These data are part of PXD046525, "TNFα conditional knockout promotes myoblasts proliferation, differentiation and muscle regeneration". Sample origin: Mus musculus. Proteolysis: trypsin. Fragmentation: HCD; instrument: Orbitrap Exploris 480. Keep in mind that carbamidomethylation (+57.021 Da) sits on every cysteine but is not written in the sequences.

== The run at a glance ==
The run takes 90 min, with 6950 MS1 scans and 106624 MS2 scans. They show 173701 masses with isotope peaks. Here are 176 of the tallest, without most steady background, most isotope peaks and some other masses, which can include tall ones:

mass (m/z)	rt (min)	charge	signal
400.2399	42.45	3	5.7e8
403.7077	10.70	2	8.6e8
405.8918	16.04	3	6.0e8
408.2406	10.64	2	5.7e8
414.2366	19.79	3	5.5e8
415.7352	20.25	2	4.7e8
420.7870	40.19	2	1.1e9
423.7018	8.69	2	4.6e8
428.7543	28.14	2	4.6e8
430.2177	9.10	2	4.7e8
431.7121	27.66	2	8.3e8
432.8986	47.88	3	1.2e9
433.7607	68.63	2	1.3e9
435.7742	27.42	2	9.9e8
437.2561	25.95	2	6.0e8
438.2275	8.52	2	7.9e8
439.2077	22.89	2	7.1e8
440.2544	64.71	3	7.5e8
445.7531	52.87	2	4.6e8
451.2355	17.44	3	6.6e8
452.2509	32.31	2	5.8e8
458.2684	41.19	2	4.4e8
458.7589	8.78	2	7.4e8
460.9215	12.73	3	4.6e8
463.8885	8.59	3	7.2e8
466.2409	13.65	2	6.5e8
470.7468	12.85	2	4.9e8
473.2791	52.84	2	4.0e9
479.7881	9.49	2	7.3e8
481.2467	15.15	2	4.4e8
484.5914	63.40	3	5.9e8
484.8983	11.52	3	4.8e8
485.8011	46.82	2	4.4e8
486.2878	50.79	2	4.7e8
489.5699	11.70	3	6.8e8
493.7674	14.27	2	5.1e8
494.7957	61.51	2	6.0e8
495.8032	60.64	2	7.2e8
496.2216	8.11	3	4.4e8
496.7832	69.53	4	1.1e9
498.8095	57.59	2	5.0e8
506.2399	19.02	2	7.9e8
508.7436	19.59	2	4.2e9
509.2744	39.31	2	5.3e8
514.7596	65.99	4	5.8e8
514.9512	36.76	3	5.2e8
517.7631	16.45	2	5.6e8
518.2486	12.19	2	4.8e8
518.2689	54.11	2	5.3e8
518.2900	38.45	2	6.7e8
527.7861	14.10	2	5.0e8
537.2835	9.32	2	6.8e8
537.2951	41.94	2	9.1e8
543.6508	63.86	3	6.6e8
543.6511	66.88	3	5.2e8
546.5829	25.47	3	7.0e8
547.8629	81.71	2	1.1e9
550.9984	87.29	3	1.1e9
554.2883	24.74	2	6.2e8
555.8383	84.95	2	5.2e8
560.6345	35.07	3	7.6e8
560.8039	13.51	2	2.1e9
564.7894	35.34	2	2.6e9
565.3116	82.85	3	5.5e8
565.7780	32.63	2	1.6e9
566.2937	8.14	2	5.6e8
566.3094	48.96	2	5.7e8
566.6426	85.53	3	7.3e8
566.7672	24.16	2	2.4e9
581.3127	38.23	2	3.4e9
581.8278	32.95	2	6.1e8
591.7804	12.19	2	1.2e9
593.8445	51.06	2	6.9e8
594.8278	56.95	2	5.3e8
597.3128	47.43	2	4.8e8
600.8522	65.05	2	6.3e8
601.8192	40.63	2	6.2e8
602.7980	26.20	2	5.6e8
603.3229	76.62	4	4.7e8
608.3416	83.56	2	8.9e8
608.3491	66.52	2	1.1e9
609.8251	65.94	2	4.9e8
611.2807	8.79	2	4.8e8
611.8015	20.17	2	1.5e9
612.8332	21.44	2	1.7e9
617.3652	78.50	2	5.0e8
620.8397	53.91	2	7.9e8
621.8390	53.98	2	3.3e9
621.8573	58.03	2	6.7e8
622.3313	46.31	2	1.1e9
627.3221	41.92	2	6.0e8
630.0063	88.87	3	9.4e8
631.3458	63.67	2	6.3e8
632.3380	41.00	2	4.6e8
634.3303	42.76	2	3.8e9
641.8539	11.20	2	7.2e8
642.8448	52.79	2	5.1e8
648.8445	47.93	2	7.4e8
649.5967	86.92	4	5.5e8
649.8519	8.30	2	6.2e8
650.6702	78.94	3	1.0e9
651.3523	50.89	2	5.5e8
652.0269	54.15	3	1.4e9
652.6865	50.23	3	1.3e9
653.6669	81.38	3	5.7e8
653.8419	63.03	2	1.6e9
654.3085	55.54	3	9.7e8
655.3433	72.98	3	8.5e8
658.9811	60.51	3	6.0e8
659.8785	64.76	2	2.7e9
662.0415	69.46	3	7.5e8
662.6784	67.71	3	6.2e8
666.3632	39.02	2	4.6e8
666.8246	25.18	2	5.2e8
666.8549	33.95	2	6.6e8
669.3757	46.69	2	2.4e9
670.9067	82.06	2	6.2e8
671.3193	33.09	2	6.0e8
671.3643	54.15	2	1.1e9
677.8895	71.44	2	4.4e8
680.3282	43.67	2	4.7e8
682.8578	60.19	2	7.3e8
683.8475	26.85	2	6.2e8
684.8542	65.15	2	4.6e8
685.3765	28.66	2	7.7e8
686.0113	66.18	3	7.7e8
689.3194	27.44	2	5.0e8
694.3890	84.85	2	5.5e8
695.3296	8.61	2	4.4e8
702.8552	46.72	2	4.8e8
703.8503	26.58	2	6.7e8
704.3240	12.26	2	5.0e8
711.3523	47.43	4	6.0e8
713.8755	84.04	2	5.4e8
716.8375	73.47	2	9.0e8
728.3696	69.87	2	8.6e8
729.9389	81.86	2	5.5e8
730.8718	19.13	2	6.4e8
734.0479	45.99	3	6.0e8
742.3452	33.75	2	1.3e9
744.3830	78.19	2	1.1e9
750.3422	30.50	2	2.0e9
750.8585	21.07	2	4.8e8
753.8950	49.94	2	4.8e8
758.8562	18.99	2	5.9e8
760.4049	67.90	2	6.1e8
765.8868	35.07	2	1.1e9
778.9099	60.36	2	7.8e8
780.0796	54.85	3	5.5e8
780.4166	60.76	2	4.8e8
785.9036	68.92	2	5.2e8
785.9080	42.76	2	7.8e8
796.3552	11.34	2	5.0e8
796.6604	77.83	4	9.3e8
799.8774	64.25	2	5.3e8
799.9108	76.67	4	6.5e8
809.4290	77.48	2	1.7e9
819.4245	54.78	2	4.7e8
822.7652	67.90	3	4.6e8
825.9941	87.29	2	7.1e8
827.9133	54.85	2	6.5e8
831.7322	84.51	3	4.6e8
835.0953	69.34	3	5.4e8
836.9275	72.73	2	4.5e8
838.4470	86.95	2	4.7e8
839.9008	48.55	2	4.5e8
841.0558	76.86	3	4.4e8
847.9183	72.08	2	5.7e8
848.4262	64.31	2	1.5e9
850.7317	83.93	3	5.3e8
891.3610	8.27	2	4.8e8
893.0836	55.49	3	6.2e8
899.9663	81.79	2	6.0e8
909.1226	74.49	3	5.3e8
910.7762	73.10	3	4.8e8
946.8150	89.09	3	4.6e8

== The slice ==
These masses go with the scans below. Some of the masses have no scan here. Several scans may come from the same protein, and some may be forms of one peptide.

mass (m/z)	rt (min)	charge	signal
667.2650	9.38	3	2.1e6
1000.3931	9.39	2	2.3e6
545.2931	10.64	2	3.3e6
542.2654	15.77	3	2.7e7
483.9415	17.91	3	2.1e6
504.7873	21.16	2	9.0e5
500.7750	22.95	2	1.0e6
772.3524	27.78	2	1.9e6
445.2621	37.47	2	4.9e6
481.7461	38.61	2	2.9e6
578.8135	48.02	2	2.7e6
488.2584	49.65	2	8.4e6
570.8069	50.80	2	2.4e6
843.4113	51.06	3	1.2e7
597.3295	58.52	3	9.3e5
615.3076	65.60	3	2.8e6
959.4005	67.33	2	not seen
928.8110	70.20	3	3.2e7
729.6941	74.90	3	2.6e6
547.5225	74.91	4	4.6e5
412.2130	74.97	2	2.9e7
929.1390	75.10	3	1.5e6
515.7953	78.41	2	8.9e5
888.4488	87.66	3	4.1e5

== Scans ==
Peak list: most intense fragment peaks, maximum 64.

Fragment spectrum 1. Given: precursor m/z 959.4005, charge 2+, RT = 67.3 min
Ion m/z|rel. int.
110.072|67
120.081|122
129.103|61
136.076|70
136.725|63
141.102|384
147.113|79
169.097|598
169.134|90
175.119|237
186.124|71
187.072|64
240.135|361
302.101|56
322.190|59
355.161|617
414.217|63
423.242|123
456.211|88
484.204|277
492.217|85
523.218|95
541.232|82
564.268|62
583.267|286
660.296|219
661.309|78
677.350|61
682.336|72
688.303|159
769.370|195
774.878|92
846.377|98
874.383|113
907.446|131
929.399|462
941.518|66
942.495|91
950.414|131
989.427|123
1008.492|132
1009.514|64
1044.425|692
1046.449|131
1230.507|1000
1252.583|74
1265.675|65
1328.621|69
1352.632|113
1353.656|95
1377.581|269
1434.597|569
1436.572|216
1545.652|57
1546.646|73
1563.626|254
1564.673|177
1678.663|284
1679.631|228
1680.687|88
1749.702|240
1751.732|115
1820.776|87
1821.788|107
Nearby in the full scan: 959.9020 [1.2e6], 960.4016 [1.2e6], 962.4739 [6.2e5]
Peaks accounted for: 120.081 -> imm F, 141.102 -> a2, 169.097 -> b2, 175.119 -> y1, 187.072 -> internal-AD, 240.135 -> b3, 302.101 -> internal-DEG, 322.190 -> y2, 355.161 -> b4, 423.242 -> y3, 456.211 -> a5, 484.204 -> b5, 523.218 -> b6-H2O, 541.232 -> b6, 583.267 -> y4, 660.296 -> a7, 682.336 -> y5, 688.303 -> b7, 769.370 -> y6, 846.377 -> a8, 874.383 -> b8, 929.399 -> y7, 1044.425 -> y8, 1230.507 -> y9, 1377.581 -> y10, 1434.597 -> y11, 1563.626 -> y12, 1678.663 -> y13, 1749.702 -> y14
Peptide call: PAADEGFWDCSVCTFR
Certainty: 99%

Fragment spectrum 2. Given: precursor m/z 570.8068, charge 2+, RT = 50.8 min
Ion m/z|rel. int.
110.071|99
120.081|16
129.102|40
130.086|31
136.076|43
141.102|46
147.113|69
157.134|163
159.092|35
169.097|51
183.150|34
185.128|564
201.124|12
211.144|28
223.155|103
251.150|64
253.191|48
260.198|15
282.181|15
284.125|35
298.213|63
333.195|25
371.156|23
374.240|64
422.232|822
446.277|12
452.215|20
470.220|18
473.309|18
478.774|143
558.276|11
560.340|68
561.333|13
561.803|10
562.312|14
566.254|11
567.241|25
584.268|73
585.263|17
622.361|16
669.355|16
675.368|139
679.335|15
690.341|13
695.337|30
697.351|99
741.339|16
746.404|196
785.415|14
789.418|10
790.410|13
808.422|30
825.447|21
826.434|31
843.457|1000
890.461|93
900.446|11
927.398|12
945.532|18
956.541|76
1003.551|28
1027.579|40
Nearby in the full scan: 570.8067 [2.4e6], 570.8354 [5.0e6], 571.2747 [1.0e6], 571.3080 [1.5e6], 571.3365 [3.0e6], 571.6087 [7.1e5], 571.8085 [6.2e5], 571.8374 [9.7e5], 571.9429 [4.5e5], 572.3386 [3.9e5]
Peaks accounted for: 110.071 -> imm H, 129.102 -> y1-H2O, 130.086 -> y1-NH3, 147.113 -> y1, 159.092 -> imm W, 223.155 -> a2, 251.150 -> b2, 333.195 -> y2, 446.277 -> y3, 561.803 -> parent-H2O++, 690.341 -> y5, 695.337 -> b6, 789.418 -> y6, 790.410 -> b7-H2O, 808.422 -> b7, 890.461 -> y7, 1003.551 -> y8
Peptide call: HITVEDLWK
Certainty: 90%
Further peaks fit a co-eluting peptide: LALPADSVNIK, charge 2, m/z 570.84; its peaks: 185.128 -> b2, 260.198 -> y2, 298.213 -> b3, 374.240 -> y3, 473.309 -> y4, 560.340 -> y5, 675.368 -> y6, 746.404 -> y7, 843.457 -> y8, 956.541 -> y9, 1027.579 -> y10

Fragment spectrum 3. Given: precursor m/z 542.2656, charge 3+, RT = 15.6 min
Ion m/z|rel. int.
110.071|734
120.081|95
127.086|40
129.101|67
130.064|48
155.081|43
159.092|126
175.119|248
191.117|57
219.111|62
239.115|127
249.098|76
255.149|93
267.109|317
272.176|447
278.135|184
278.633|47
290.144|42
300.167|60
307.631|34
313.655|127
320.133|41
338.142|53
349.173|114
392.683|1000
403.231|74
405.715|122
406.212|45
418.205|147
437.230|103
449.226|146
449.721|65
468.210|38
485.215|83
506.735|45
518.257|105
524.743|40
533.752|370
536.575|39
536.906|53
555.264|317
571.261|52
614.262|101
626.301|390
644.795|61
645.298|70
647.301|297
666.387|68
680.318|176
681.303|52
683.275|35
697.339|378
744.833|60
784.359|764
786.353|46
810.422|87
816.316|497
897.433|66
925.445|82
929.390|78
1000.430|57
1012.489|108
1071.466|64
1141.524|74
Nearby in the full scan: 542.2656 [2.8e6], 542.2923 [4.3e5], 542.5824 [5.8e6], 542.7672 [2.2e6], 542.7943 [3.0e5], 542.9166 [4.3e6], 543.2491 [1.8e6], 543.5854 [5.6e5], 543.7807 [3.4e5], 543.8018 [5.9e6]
Peaks accounted for: 349.173 -> y5++, 392.683 -> y6++, 403.231 -> y3, 449.226 -> y7++, 506.735 -> y8++, 571.261 -> y9++, 680.318 -> y5-NH3, 697.339 -> y5, 784.359 -> y6, 897.433 -> y7, 1012.489 -> y8, 1141.524 -> y9
Peptide call: QEIIEDLSYMVRE
Certainty: 80%

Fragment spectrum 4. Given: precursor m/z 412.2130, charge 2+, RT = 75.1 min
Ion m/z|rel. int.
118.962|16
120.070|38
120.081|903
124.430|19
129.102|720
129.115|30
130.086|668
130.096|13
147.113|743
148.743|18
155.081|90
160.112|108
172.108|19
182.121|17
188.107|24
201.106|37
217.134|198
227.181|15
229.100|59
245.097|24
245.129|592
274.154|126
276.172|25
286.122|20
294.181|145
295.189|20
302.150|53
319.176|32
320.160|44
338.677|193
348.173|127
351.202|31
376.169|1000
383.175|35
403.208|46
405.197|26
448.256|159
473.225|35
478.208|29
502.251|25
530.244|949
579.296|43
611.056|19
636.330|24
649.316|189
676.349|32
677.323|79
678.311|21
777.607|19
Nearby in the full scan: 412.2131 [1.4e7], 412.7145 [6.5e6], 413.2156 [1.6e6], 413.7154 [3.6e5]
Peaks accounted for: 120.081 -> imm F, 129.102 -> y1-H2O, 130.086 -> y1-NH3, 147.113 -> y1, 201.106 -> a2, 217.134 -> internal-PF-CO, 229.100 -> b2, 245.129 -> internal-PF, 302.150 -> internal-PFG, 348.173 -> a3, 351.202 -> y3, 376.169 -> b3, 403.208 -> parent-H2O++, 448.256 -> y4, 473.225 -> b4
Peptide call: MPFPFGK
Certainty: 50%
Also possible: MPFPGFK, probability 10%

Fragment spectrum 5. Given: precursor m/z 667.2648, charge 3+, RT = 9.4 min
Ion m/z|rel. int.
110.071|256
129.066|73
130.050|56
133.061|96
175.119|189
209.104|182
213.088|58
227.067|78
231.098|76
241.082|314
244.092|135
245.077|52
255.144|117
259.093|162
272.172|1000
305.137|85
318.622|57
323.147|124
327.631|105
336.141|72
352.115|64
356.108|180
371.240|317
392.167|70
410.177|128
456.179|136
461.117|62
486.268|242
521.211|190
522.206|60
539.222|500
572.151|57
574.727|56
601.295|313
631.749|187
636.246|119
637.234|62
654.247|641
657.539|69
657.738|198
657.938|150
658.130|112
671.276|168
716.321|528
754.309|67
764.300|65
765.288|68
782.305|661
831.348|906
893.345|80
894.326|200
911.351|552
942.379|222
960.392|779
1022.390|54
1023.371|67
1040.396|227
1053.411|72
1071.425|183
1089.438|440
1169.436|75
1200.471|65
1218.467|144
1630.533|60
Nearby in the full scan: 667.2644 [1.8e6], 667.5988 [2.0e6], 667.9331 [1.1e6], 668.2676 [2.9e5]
Peaks accounted for: 110.071 -> imm H, 175.119 -> y1, 209.104 -> b2, 227.067 -> internal-ED-H2O, 231.098 -> internal-EE-CO, 241.082 -> internal-EE-H2O, 244.092 -> internal-DQ, 245.077 -> internal-ED, 255.144 -> y2-NH3, 259.093 -> internal-EE, 272.172 -> y2, 305.137 -> b3-H2O, 318.622 -> b6-H2O++, 323.147 -> b3, 327.631 -> b6++, 371.240 -> y3, 392.167 -> b4-H2O, 410.177 -> b4, 456.179 -> b8++, 461.117 -> internal-DDDD, 486.268 -> y4, 521.211 -> b5-H2O, 539.222 -> b5, 601.295 -> y5, 654.247 -> b6, 716.321 -> y6, 754.309 -> a7, 764.300 -> b7-H2O, 765.288 -> b7-NH3, 782.305 -> b7, 831.348 -> y7, 893.345 -> b8-H2O, 894.326 -> b8-NH3, 911.351 -> b8, 942.379 -> y8-H2O, 960.392 -> y8, 1022.390 -> b9-H2O, 1023.371 -> b9-NH3, 1040.396 -> b9, 1071.425 -> y9-H2O, 1089.438 -> y9, 1169.436 -> b10, 1200.471 -> y10-H2O, 1218.467 -> y10
Peptide call: HANSEDQEEEDDDDVPR
Certainty: 99%

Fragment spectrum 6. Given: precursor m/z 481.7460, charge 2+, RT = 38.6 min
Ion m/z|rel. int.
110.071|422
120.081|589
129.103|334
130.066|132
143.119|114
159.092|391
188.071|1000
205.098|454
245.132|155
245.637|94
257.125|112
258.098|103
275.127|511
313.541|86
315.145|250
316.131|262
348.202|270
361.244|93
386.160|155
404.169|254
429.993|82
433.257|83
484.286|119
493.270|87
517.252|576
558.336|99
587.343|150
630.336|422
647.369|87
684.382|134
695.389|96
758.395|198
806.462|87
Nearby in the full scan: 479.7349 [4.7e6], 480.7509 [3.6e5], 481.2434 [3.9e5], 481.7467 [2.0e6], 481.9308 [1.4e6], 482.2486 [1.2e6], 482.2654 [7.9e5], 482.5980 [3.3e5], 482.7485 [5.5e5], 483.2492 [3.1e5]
Peaks accounted for: 110.071 -> imm H, 159.092 -> imm W, 205.098 -> y1, 275.127 -> b2, 315.145 -> y2-H2O, 316.131 -> y2-NH3, 386.160 -> b3-H2O, 404.169 -> b3, 517.252 -> b4, 630.336 -> b5, 758.395 -> b6
Peptide call: HHEILQW
Certainty: 99%

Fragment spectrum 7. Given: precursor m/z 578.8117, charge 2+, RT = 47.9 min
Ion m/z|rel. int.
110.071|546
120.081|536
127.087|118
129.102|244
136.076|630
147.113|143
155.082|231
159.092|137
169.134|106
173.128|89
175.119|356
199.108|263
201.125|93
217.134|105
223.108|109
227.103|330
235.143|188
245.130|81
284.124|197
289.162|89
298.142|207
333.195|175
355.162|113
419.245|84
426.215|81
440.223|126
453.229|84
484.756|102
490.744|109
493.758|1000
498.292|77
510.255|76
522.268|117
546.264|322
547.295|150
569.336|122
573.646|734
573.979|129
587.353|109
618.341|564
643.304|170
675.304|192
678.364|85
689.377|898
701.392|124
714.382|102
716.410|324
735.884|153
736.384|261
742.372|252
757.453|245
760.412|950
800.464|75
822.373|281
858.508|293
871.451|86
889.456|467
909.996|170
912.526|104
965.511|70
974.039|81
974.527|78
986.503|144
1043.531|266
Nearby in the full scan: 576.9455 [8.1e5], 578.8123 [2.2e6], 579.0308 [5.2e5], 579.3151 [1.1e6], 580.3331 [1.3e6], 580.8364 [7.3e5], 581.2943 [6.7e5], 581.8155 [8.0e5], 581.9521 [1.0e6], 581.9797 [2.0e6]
Peaks accounted for: 175.119 -> y1, 284.124 -> internal-GPE, 298.142 -> internal-PEA, 355.162 -> internal-GPEA, 419.245 -> y3, 484.756 -> y9-H2O++, 493.758 -> y9++, 522.268 -> y10++, 618.341 -> y5, 689.377 -> y6, 760.412 -> y7, 871.451 -> y8-H2O, 889.456 -> y8, 986.503 -> y9, 1043.531 -> y10
Peptide call: LGPEAAAQMLR
Certainty: 99%
Further peaks fit a co-eluting peptide: LRDEEVHTGLGELLR, charge 3, m/z 579.65; its peaks: 587.353 -> y5, 643.304 -> b5, 742.372 -> b6, 757.453 -> y7, 858.508 -> y8

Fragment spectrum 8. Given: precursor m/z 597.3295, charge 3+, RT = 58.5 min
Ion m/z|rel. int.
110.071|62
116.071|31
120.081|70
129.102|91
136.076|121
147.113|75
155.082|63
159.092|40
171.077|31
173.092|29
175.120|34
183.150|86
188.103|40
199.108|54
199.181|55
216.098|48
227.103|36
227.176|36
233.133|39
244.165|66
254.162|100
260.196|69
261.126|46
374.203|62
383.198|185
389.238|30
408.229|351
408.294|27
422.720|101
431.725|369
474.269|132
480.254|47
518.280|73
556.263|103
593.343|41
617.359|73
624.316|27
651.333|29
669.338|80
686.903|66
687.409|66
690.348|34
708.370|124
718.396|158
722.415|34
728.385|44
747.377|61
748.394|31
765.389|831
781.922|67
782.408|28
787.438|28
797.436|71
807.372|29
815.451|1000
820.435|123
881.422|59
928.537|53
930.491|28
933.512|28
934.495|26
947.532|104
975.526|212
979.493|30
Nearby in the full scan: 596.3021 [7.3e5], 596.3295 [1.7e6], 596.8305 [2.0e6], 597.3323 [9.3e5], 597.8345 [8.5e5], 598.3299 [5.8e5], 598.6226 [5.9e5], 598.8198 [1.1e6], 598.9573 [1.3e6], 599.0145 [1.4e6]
Peaks accounted for: 129.102 -> y1-H2O, 147.113 -> y1, 155.082 -> internal-GP, 199.108 -> internal-PT, 227.103 -> internal-PE, 254.162 -> b2, 260.196 -> y2, 383.198 -> b7++, 389.238 -> y3, 408.229 -> y7++, 422.720 -> b8-H2O++, 431.725 -> b8++, 480.254 -> b4, 518.280 -> y4, 556.263 -> internal-PTVEE, 593.343 -> b5, 708.370 -> b6, 718.396 -> y6, 747.377 -> b7-H2O, 765.389 -> b7, 797.436 -> y7-H2O, 815.451 -> y7, 928.537 -> y8, 947.532 -> a9, 975.526 -> b9
Peptide call: PRPELDGPLPTVEELK
Certainty: 99%

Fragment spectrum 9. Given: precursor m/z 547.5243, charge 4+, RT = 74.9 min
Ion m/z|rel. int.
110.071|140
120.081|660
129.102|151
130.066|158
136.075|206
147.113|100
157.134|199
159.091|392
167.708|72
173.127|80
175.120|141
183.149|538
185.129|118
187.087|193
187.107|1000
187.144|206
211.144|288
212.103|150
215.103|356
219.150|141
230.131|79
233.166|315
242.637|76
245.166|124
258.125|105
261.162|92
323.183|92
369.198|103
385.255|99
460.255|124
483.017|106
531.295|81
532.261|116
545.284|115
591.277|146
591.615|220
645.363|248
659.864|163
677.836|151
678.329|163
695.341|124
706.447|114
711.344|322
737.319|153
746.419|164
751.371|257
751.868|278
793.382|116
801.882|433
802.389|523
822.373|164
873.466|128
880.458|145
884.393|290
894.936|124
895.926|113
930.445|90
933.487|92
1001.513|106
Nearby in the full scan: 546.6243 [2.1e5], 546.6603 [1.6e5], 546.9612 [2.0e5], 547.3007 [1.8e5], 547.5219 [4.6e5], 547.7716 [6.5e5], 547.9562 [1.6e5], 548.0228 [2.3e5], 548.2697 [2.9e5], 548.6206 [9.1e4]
Peaks accounted for: 110.071 -> imm H, 120.081 -> imm F, 136.075 -> imm Y, 157.134 -> internal-LA-CO, 159.091 -> imm W, 175.120 -> y1, 185.129 -> internal-LA, 187.107 -> a2, 215.103 -> b2, 258.125 -> y4-NH3++, 323.183 -> y5++, 369.198 -> y3, 532.261 -> y4, 677.836 -> y11++, 751.371 -> y12++, 751.868 -> y12++ M+1, 793.382 -> y13-NH3++, 801.882 -> y13++, 802.389 -> y13++ M+1, 873.466 -> y7, 894.936 -> y14++, 930.445 -> y15++, 1001.513 -> y8
Peptide call: DVLAWTFSEHQLDLYHGR
Certainty: 99%

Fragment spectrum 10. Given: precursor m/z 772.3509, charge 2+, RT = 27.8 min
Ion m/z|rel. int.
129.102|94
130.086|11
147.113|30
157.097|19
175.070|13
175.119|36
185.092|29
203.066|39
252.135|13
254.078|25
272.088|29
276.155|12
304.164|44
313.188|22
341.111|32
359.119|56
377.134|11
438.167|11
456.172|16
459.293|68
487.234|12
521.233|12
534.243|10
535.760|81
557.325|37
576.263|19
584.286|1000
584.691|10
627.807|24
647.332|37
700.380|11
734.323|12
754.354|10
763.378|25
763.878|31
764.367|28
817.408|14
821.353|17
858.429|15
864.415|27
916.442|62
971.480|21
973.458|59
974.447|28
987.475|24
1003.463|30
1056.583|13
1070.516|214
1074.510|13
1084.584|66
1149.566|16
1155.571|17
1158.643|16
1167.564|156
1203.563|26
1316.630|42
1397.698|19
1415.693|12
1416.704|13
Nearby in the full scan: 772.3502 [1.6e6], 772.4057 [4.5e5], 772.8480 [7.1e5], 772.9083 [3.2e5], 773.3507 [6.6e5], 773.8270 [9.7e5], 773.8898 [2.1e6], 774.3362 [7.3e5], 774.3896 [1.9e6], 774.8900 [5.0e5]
Peaks accounted for: 157.097 -> internal-SP-CO, 175.070 -> a2, 175.119 -> y1, 185.092 -> internal-SP, 203.066 -> b2, 252.135 -> internal-PPG, 272.088 -> b3-H2O, 304.164 -> y2, 359.119 -> b4-H2O, 377.134 -> b4, 456.172 -> b5-H2O, 487.234 -> y9++, 521.233 -> internal-PPGPGD, 534.243 -> y4, 535.760 -> y10++, 584.286 -> y11++, 627.807 -> y12++, 647.332 -> y5, 916.442 -> y8, 973.458 -> y9, 1070.516 -> y10, 1149.566 -> y11-H2O, 1167.564 -> y11
Peptide call: DSSSPPGPGDLTEER
Certainty: 99%
Further peaks fit a co-eluting peptide: KVIEEQMEPALEK, charge 2, m/z 772.41; its peaks: 147.113 -> y1, 276.155 -> y2, 817.408 -> y7, 1074.510 -> y9, 1155.571 -> b10, 1203.563 -> y10, 1397.698 -> b12

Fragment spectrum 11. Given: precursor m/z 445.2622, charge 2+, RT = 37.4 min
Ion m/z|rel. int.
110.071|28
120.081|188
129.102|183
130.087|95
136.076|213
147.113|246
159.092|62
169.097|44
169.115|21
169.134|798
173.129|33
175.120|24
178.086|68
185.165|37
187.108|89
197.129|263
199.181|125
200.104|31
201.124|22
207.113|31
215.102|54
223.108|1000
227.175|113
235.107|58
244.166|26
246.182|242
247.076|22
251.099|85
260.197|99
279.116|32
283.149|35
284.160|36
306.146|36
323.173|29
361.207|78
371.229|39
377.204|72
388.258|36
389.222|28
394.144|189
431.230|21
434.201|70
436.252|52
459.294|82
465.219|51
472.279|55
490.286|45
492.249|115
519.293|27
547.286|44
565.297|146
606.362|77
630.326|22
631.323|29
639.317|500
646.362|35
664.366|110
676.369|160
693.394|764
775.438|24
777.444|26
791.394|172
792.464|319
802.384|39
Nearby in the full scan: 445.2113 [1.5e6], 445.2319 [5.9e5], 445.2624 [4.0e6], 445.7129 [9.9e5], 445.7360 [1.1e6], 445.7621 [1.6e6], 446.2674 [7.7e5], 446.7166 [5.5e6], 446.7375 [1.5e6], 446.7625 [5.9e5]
Peaks accounted for: 120.081 -> imm F, 129.102 -> y1-H2O, 130.087 -> y1-NH3, 147.113 -> y1, 169.097 -> internal-VS-H2O, 169.134 -> a2, 187.108 -> internal-VS, 197.129 -> b2, 200.104 -> internal-AQ, 207.113 -> internal-SF-CO, 235.107 -> internal-SF, 260.197 -> y2, 284.160 -> b3, 306.146 -> internal-SFA, 371.229 -> y3-NH3, 388.258 -> y3, 431.230 -> b4, 434.201 -> internal-SFAQ, 436.252 -> parent-H2O++, 459.294 -> y4, 606.362 -> y5, 630.326 -> b6, 676.369 -> y6-NH3, 693.394 -> y6, 775.438 -> y7-NH3, 792.464 -> y7
Peptide call: PVSFAQLK
Certainty: 99%

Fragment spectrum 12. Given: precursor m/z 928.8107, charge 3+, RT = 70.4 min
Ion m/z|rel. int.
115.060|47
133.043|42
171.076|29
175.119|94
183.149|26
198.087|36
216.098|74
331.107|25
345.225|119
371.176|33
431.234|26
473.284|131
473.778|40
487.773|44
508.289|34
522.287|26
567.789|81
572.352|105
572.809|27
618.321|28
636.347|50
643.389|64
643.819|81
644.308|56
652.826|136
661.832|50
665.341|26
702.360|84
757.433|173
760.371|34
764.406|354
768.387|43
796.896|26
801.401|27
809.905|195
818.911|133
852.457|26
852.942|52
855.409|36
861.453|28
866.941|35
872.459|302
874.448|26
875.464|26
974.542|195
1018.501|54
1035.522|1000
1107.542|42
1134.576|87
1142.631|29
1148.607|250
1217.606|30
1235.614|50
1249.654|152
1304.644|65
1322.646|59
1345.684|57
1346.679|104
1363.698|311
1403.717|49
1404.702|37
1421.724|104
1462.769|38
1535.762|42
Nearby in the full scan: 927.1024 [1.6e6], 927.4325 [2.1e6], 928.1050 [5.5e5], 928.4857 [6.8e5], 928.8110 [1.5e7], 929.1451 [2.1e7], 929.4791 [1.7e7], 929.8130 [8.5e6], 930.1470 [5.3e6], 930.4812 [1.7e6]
Peaks accounted for: 133.043 -> imm C(cam), 175.119 -> y1, 198.087 -> internal-NT-H2O, 216.098 -> internal-NT, 345.225 -> y3, 371.176 -> internal-PLC, 431.234 -> b8++, 473.284 -> y4, 487.773 -> b9++, 508.289 -> b5, 567.789 -> b10++, 572.352 -> y5, 618.321 -> b11++, 636.347 -> b6, 643.389 -> y6, 652.826 -> b12-H2O++, 661.832 -> b12++, 702.360 -> b13-H2O++, 757.433 -> y7, 764.406 -> b7, 768.387 -> b14++, 809.905 -> b15-H2O++, 818.911 -> b15++, 861.453 -> b8, 866.941 -> b16-NH3++, 872.459 -> y8, 974.542 -> b9, 1018.501 -> y9-NH3, 1035.522 -> y9, 1134.576 -> b10, 1148.607 -> y10, 1217.606 -> b11-H2O, 1235.614 -> b11, 1249.654 -> y11, 1304.644 -> b12-H2O, 1322.646 -> b12, 1345.684 -> y12-H2O, 1346.679 -> y12-NH3, 1363.698 -> y12, 1403.717 -> b13-H2O, 1404.702 -> b13-NH3, 1421.724 -> b13, 1462.769 -> y13, 1535.762 -> b14
Peptide call: VTGLHQQPLCTSVNTIYDNAVQGLR
Certainty: 99%

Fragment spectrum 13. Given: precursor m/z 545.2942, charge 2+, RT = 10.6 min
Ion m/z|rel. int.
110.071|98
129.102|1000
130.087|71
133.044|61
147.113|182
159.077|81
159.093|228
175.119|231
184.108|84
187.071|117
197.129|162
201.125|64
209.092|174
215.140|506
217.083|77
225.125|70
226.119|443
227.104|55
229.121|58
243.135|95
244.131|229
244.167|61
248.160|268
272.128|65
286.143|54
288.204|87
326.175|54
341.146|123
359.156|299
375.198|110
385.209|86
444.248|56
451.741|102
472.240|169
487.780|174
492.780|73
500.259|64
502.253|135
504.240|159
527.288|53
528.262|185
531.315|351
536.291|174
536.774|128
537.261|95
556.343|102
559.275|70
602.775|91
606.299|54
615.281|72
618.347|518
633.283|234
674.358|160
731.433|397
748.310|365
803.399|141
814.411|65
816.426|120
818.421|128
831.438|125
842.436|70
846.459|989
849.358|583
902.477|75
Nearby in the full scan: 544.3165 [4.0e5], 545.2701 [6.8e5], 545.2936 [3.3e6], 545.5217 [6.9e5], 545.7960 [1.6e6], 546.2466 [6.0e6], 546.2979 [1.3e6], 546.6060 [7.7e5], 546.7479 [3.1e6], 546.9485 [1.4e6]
Peaks accounted for: 129.102 -> y1-H2O, 130.087 -> y1-NH3, 147.113 -> y1, 201.125 -> internal-IS, 226.119 -> b2-H2O, 227.104 -> b2-NH3, 229.121 -> internal-DI, 244.131 -> b2, 248.160 -> y2, 341.146 -> b3-H2O, 359.156 -> b3, 385.209 -> internal-ISPS, 444.248 -> a4, 472.240 -> b4, 487.780 -> y9++, 531.315 -> y5, 536.291 -> parent-H2O++, 536.774 -> parent-NH3++, 559.275 -> b5, 618.347 -> y6, 731.433 -> y7, 842.436 -> b8, 846.459 -> y8
Peptide call: DKDISPSVTK
Certainty: 99%
Further peaks fit a co-eluting peptide: ELTDEEAER, charge 2, m/z 546.25; its peaks: 175.119 -> y1, 243.135 -> b2, 375.198 -> y3, 504.240 -> y4, 633.283 -> y5, 748.310 -> y6, 849.358 -> y7

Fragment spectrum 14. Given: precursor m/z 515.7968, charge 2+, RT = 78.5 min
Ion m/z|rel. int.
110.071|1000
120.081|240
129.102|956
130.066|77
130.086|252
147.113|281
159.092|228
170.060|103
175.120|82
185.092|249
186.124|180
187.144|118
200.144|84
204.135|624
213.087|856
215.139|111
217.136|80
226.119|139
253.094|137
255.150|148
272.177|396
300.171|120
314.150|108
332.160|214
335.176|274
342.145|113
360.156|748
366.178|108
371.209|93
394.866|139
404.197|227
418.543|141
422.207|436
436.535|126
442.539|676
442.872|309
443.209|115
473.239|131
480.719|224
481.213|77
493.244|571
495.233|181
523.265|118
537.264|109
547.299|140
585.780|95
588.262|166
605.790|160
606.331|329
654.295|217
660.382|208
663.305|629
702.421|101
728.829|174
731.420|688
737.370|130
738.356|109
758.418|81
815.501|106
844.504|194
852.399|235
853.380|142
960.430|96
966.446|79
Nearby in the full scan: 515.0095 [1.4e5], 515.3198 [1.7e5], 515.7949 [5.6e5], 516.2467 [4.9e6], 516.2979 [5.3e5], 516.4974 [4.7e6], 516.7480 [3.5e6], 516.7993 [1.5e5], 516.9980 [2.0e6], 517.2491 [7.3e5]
Peaks accounted for: 159.092 -> imm W, 175.120 -> y1, 272.177 -> a2, 300.171 -> b2, 371.209 -> b3, 547.299 -> y4, 660.382 -> y5, 731.420 -> y6, 844.504 -> y7
Peptide call: WLAIVSWR
Certainty: 90%

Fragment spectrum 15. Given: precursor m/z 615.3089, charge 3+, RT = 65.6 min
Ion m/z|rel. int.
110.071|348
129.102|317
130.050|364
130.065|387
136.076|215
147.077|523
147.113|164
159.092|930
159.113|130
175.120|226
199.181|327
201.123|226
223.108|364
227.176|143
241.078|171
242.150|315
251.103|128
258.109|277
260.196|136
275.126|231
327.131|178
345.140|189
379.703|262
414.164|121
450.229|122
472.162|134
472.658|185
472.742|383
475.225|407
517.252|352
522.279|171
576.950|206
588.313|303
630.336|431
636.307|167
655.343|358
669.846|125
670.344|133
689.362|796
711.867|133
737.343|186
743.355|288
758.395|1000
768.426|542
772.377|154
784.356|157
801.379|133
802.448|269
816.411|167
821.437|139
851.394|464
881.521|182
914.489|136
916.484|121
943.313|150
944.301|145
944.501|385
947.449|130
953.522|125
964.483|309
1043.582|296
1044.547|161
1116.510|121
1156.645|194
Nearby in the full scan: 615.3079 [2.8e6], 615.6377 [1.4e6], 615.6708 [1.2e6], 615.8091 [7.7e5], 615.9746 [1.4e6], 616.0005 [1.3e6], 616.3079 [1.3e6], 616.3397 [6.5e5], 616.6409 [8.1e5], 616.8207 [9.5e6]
Peaks accounted for: 110.071 -> imm H, 130.050 -> y1-NH3, 147.077 -> y1, 159.092 -> imm W, 258.109 -> y2-NH3, 275.126 -> b2, 327.131 -> internal-QT(-h2o)D, 345.140 -> y3-NH3, 379.703 -> b6++, 414.164 -> internal-QT(-h2o)DS, 472.742 -> b7++, 517.252 -> b4, 522.279 -> b8++, 630.336 -> b5, 758.395 -> b6, 784.356 -> y7-NH3, 801.379 -> y7, 1156.645 -> b9
Peptide call: HHEILQWVLQT(-h2o)DSQQ
Certainty: 40%
Also possible: HHEILQWVLQTDS(-h2o)QQ, probability 30%; HHEILQWVLQTD(-h2o)SQQ, probability 15%

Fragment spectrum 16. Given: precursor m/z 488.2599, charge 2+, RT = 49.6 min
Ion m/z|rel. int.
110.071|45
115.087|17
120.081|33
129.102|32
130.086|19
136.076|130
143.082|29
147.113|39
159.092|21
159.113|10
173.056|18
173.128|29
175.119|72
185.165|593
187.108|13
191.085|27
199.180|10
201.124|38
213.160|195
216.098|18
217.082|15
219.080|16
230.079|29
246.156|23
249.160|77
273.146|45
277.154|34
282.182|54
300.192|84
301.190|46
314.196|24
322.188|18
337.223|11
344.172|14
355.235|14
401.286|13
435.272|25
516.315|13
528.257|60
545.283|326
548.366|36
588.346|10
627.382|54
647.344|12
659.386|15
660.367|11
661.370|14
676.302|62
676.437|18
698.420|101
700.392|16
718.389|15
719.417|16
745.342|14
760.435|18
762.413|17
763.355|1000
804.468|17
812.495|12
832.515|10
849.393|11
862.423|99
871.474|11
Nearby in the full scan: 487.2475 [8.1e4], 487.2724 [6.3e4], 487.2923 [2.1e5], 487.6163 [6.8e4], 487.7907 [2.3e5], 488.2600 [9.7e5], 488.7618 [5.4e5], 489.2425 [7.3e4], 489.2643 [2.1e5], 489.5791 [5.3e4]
Peaks accounted for: 159.092 -> imm W, 159.113 -> internal-VS-CO, 175.119 -> y1, 185.165 -> a2, 187.108 -> internal-VS, 191.085 -> internal-SM-CO, 213.160 -> b2, 219.080 -> internal-SM, 273.146 -> y4++, 282.182 -> b3-H2O, 300.192 -> b3, 344.172 -> y2-NH3, 528.257 -> y4-NH3, 545.283 -> y4, 745.342 -> y6-H2O, 763.355 -> y6, 862.423 -> y7
Peptide call: LVSMPSWR
Certainty: 99%

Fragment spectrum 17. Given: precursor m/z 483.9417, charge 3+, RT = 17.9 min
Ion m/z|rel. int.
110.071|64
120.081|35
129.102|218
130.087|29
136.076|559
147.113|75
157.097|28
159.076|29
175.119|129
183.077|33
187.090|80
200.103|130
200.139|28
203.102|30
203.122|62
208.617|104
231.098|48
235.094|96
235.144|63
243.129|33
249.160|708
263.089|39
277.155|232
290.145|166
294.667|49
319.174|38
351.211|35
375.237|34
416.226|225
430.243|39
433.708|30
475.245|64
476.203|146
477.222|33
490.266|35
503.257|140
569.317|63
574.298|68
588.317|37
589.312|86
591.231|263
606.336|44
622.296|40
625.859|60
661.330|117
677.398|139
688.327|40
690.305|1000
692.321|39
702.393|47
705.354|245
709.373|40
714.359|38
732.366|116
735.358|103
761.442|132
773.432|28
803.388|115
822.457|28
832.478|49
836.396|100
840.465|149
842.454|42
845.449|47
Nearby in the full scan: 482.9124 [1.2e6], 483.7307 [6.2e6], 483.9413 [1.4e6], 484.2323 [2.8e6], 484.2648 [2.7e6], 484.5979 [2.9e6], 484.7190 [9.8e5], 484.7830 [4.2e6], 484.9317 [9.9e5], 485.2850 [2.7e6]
Peaks accounted for: 110.071 -> imm H, 175.119 -> y1, 183.077 -> b2-NH3, 200.103 -> b2, 569.317 -> y11++, 625.859 -> y12++, 761.442 -> y7, 832.478 -> y8
Peptide call: AQLPAHAPLAAHPR
Certainty: 90%

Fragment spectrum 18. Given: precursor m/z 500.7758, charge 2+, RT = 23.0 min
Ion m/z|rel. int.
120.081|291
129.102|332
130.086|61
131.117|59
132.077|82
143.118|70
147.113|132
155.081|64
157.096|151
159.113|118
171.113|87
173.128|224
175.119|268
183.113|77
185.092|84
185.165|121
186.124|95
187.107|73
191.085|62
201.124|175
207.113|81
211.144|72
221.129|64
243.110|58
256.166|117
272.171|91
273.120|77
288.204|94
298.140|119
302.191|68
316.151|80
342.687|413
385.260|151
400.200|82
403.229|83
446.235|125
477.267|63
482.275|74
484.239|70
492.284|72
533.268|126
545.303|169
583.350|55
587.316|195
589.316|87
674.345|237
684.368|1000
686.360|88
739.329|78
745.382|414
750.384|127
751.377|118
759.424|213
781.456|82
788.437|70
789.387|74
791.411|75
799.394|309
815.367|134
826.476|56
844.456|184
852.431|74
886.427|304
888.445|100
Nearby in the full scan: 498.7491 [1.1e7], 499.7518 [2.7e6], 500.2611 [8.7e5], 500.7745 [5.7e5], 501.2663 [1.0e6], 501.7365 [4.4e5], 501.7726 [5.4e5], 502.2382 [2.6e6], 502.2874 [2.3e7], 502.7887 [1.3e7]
Peaks accounted for: 129.102 -> a2, 157.096 -> b2, 175.119 -> y1, 256.166 -> b3, 446.235 -> y4, 545.303 -> y5, 674.345 -> y6, 745.382 -> y7, 844.456 -> y8
Peptide call: GVVAEVAAER
Certainty: 99%
Further peaks fit a co-eluting peptide: LSDPSDLPR, charge 2, m/z 500.26; its peaks: 201.124 -> b2, 272.171 -> y2, 316.151 -> b3, 587.316 -> y5, 684.368 -> y6, 799.394 -> y7, 886.427 -> y8

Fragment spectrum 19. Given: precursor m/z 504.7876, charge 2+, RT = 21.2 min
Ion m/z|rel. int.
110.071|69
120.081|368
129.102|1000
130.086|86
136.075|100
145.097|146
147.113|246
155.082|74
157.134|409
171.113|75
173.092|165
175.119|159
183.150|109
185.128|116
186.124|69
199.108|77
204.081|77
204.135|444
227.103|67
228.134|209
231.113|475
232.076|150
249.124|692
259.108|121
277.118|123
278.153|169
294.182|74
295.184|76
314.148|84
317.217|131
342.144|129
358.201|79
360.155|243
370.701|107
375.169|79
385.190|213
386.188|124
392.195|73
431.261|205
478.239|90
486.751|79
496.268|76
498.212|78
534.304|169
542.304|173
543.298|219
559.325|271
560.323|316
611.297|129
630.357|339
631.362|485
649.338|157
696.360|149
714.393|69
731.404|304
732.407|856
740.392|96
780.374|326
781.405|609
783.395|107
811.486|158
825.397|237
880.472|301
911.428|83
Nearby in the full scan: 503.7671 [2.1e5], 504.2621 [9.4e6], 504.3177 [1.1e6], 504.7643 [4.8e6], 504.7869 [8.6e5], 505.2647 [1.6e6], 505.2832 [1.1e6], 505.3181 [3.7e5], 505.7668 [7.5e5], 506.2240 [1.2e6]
Peaks accounted for: 136.075 -> imm Y, 175.119 -> y1, 496.268 -> parent-NH3++, 498.212 -> y3, 611.297 -> y4, 781.405 -> y6, 880.472 -> y7
Peptide call: KVGILYCR
Certainty: 90%
Further peaks fit a co-eluting peptide: EFTAQNLGK, charge 2, m/z 504.26; its peaks: 147.113 -> y1, 204.135 -> y2, 277.118 -> b2, 317.217 -> y3, 431.261 -> y4, 630.357 -> y6, 731.404 -> y7

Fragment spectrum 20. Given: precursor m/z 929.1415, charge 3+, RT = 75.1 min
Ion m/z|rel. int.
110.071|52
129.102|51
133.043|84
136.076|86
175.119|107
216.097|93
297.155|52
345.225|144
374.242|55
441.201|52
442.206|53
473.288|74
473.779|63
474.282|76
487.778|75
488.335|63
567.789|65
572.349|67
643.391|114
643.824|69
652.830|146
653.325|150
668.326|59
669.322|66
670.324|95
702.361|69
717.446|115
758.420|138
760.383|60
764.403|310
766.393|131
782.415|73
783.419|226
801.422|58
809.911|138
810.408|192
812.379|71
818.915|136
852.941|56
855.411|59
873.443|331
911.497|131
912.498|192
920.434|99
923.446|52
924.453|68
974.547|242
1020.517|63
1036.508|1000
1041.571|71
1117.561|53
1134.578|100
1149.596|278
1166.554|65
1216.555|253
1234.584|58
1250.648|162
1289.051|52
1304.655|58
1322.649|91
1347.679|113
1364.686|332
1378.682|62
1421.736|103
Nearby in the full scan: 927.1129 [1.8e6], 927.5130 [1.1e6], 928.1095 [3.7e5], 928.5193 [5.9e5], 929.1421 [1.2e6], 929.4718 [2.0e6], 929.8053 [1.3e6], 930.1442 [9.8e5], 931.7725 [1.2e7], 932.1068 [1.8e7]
Against scan 12, the neutral mass is about 0.99 Da heavier. Shared peaks include that scan's b12, b13, b15++, y1, y3, y4, y5 and y6. Shifted by that mass: scan 12's y7 to 758.420, y8 to 873.443, y9 to 1036.508, y10 to 1149.596, y11 to 1250.648.
Peaks accounted for: 110.071 -> imm H, 133.043 -> imm C(cam), 136.076 -> imm Y, 175.119 -> y1, 216.097 -> internal-NT, 345.225 -> y3, 473.288 -> y4, 487.778 -> b9++, 567.789 -> b10++, 572.349 -> y5, 643.391 -> y6, 652.830 -> b12-H2O++, 653.325 -> b12-NH3++, 702.361 -> b13-H2O++, 758.420 -> y7, 764.403 -> b7, 809.911 -> b15-H2O++, 810.408 -> b15-NH3++, 818.915 -> b15++, 873.443 -> y8, 923.446 -> parent-NH3+++, 974.547 -> b9, 1036.508 -> y9, 1117.561 -> b10-NH3, 1134.578 -> b10, 1149.596 -> y10, 1250.648 -> y11, 1304.655 -> b12-H2O, 1322.649 -> b12, 1347.679 -> y12-NH3, 1364.686 -> y12, 1421.736 -> b13
Peptide call: VTGLHQQPLCTSVNTIYDN(deam)AVQGLR
Certainty: 99%

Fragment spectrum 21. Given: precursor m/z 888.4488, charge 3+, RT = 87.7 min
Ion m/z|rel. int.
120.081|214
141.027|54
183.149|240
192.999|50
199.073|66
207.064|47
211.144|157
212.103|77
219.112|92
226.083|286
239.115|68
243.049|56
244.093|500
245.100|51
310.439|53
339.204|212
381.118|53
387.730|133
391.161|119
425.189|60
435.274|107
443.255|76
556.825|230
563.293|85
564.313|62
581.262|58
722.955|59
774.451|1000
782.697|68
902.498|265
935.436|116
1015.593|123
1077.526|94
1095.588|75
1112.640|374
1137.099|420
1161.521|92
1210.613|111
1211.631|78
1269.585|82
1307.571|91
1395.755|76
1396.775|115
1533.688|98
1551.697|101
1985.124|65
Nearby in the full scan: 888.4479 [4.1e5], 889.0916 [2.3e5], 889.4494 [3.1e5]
Peaks accounted for: 120.081 -> imm F, 183.149 -> internal-PL-CO, 211.144 -> internal-PL, 212.103 -> internal-PN, 226.083 -> b2-H2O, 239.115 -> internal-TH, 244.093 -> b2, 339.204 -> y5++, 387.730 -> y6++, 391.161 -> b3, 435.274 -> y3, 556.825 -> y9++, 563.293 -> internal-PNLTH, 564.313 -> y4, 774.451 -> y6, 902.498 -> y7, 935.436 -> b8-H2O, 1015.593 -> y8, 1112.640 -> y9, 1137.099 -> y19++, 1210.613 -> y20++, 1307.571 -> b11-H2O, 1395.755 -> y12, 1533.688 -> b13-H2O, 1551.697 -> b13
Peptide call: ENFPNLTHWEGPEPLQPLEFLR
Certainty: 90%

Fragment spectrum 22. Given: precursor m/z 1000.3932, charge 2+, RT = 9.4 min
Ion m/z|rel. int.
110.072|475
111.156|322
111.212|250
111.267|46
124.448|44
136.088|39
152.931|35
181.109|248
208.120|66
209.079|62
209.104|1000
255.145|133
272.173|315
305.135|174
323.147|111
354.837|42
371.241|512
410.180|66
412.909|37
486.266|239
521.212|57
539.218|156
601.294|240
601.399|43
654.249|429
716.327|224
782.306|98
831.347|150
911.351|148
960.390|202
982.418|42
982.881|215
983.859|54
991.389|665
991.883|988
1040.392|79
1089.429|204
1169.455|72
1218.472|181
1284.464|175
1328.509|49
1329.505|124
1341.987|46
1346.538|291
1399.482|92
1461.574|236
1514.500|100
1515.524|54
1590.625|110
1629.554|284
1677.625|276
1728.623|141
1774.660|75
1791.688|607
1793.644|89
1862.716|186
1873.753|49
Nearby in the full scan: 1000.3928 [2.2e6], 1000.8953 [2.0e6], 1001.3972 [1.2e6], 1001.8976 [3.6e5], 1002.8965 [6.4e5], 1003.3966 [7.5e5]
Same neutral mass as scan 5, at another charge and at about the same time. Recurring here: scan 5's y3, y4, y5, y6, y7, y8, y9 and y10.
Peaks accounted for: 110.072 -> imm H, 181.109 -> a2, 209.104 -> b2, 255.145 -> y2-NH3, 272.173 -> y2, 305.135 -> b3-H2O, 323.147 -> b3, 371.241 -> y3, 410.180 -> b4, 486.266 -> y4, 521.212 -> b5-H2O, 539.218 -> b5, 601.294 -> y5, 654.249 -> b6, 716.327 -> y6, 782.306 -> b7, 831.347 -> y7, 911.351 -> b8, 960.390 -> y8, 991.389 -> parent-H2O++, 991.883 -> parent-NH3++, 1040.392 -> b9, 1089.429 -> y9, 1169.455 -> b10, 1218.472 -> y10, 1284.464 -> b11, 1328.509 -> y11-H2O, 1329.505 -> y11-NH3, 1346.538 -> y11, 1399.482 -> b12, 1461.574 -> y12, 1514.500 -> b13, 1590.625 -> y13, 1629.554 -> b14, 1677.625 -> y14, 1728.623 -> b15, 1774.660 -> y15-NH3, 1791.688 -> y15, 1862.716 -> y16
Peptide call: HANSEDQEEEDDDDVPR
Certainty: 99%

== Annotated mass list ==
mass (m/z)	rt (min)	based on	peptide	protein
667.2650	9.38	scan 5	HANSEDQEEEDDDDVPR	Macf1
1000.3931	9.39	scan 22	HANSEDQEEEDDDDVPR	Macf1
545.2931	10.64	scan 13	DKDISPSVTK	Rybp
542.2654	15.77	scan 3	QEIIEDLSYMVRE (uncertain)	Ago1, if the peptide is right
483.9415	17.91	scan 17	AQLPAHAPLAAHPR	Stim2
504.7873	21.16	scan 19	KVGILYCR	Sipa1
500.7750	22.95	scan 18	GVVAEVAAER	Tnfaip2
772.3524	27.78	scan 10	DSSSPPGPGDLTEER	Sipa1
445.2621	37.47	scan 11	PVSFAQLK	Lrrc59
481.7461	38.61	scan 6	HHEILQW	Lrrc59
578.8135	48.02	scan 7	LGPEAAAQMLR	Sipa1
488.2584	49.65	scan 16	LVSMPSWR	Macf1
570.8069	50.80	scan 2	HITVEDLWK	Stim2
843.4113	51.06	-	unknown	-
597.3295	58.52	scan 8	PRPELDGPLPTVEELK	Tnfaip2
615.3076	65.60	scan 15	HHEILQWVLQT(-h2o)DSQQ (site uncertain)	Lrrc59
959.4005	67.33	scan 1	PAADEGFWDCSVCTFR	Rybp
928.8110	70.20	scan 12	VTGLHQQPLCTSVNTIYDNAVQGLR	Lrrc59
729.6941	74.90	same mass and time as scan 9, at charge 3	DVLAWTFSEHQLDLYHGR	Sipa1
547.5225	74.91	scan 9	DVLAWTFSEHQLDLYHGR	Sipa1
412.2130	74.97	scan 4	MPFPFGK (uncertain)	Cab39, if the peptide is right
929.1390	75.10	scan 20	VTGLHQQPLCTSVNTIYDN(deam)AVQGLR	Lrrc59
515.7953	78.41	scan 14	WLAIVSWR	Ago1
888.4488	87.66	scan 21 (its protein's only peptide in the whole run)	ENFPNLTHWEGPEPLQPLEFLR	Flywch1 (rests on one peptide)

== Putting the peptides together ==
- Scans 1 and 13: 2 peptides of RING1 and YY1-binding protein (Rybp, Q8CCI5). These scans cover residues 18-33 and 95-104 of its 228 residues.
- Scans 2 and 17: 2 peptides of Stromal interaction molecule 2 (Stim2, P83093). These scans cover residues 118-126 and 529-542 of its 746 residues.
- Scans 5, 16 and 22: 2 peptides of Actin cross-linking family 7 (Macf1, A0A571BF93). These scans cover residues 97-121 of its 5323 residues.
- Scans 6, 11, 12, 15 and 20: 4 peptides of Leucine-rich repeat-containing protein 59 (Lrrc59, Q922Q8). These scans cover residues 101-108 and 268-307 of its 307 residues.
- Scans 7, 9, 10 and 19: 4 peptides of Signal-induced proliferation-associated protein 1 (Sipa1, E9Q0Y4). These scans cover residues 330-337, 632-649, 735-745 and 810-824 of its 1038 residues.
- Scans 8 and 18: 2 peptides of Tumor necrosis factor alpha-induced protein 2 (Tnfaip2, Q61333). These scans cover residues 103-118 and 226-235 of its 691 residues.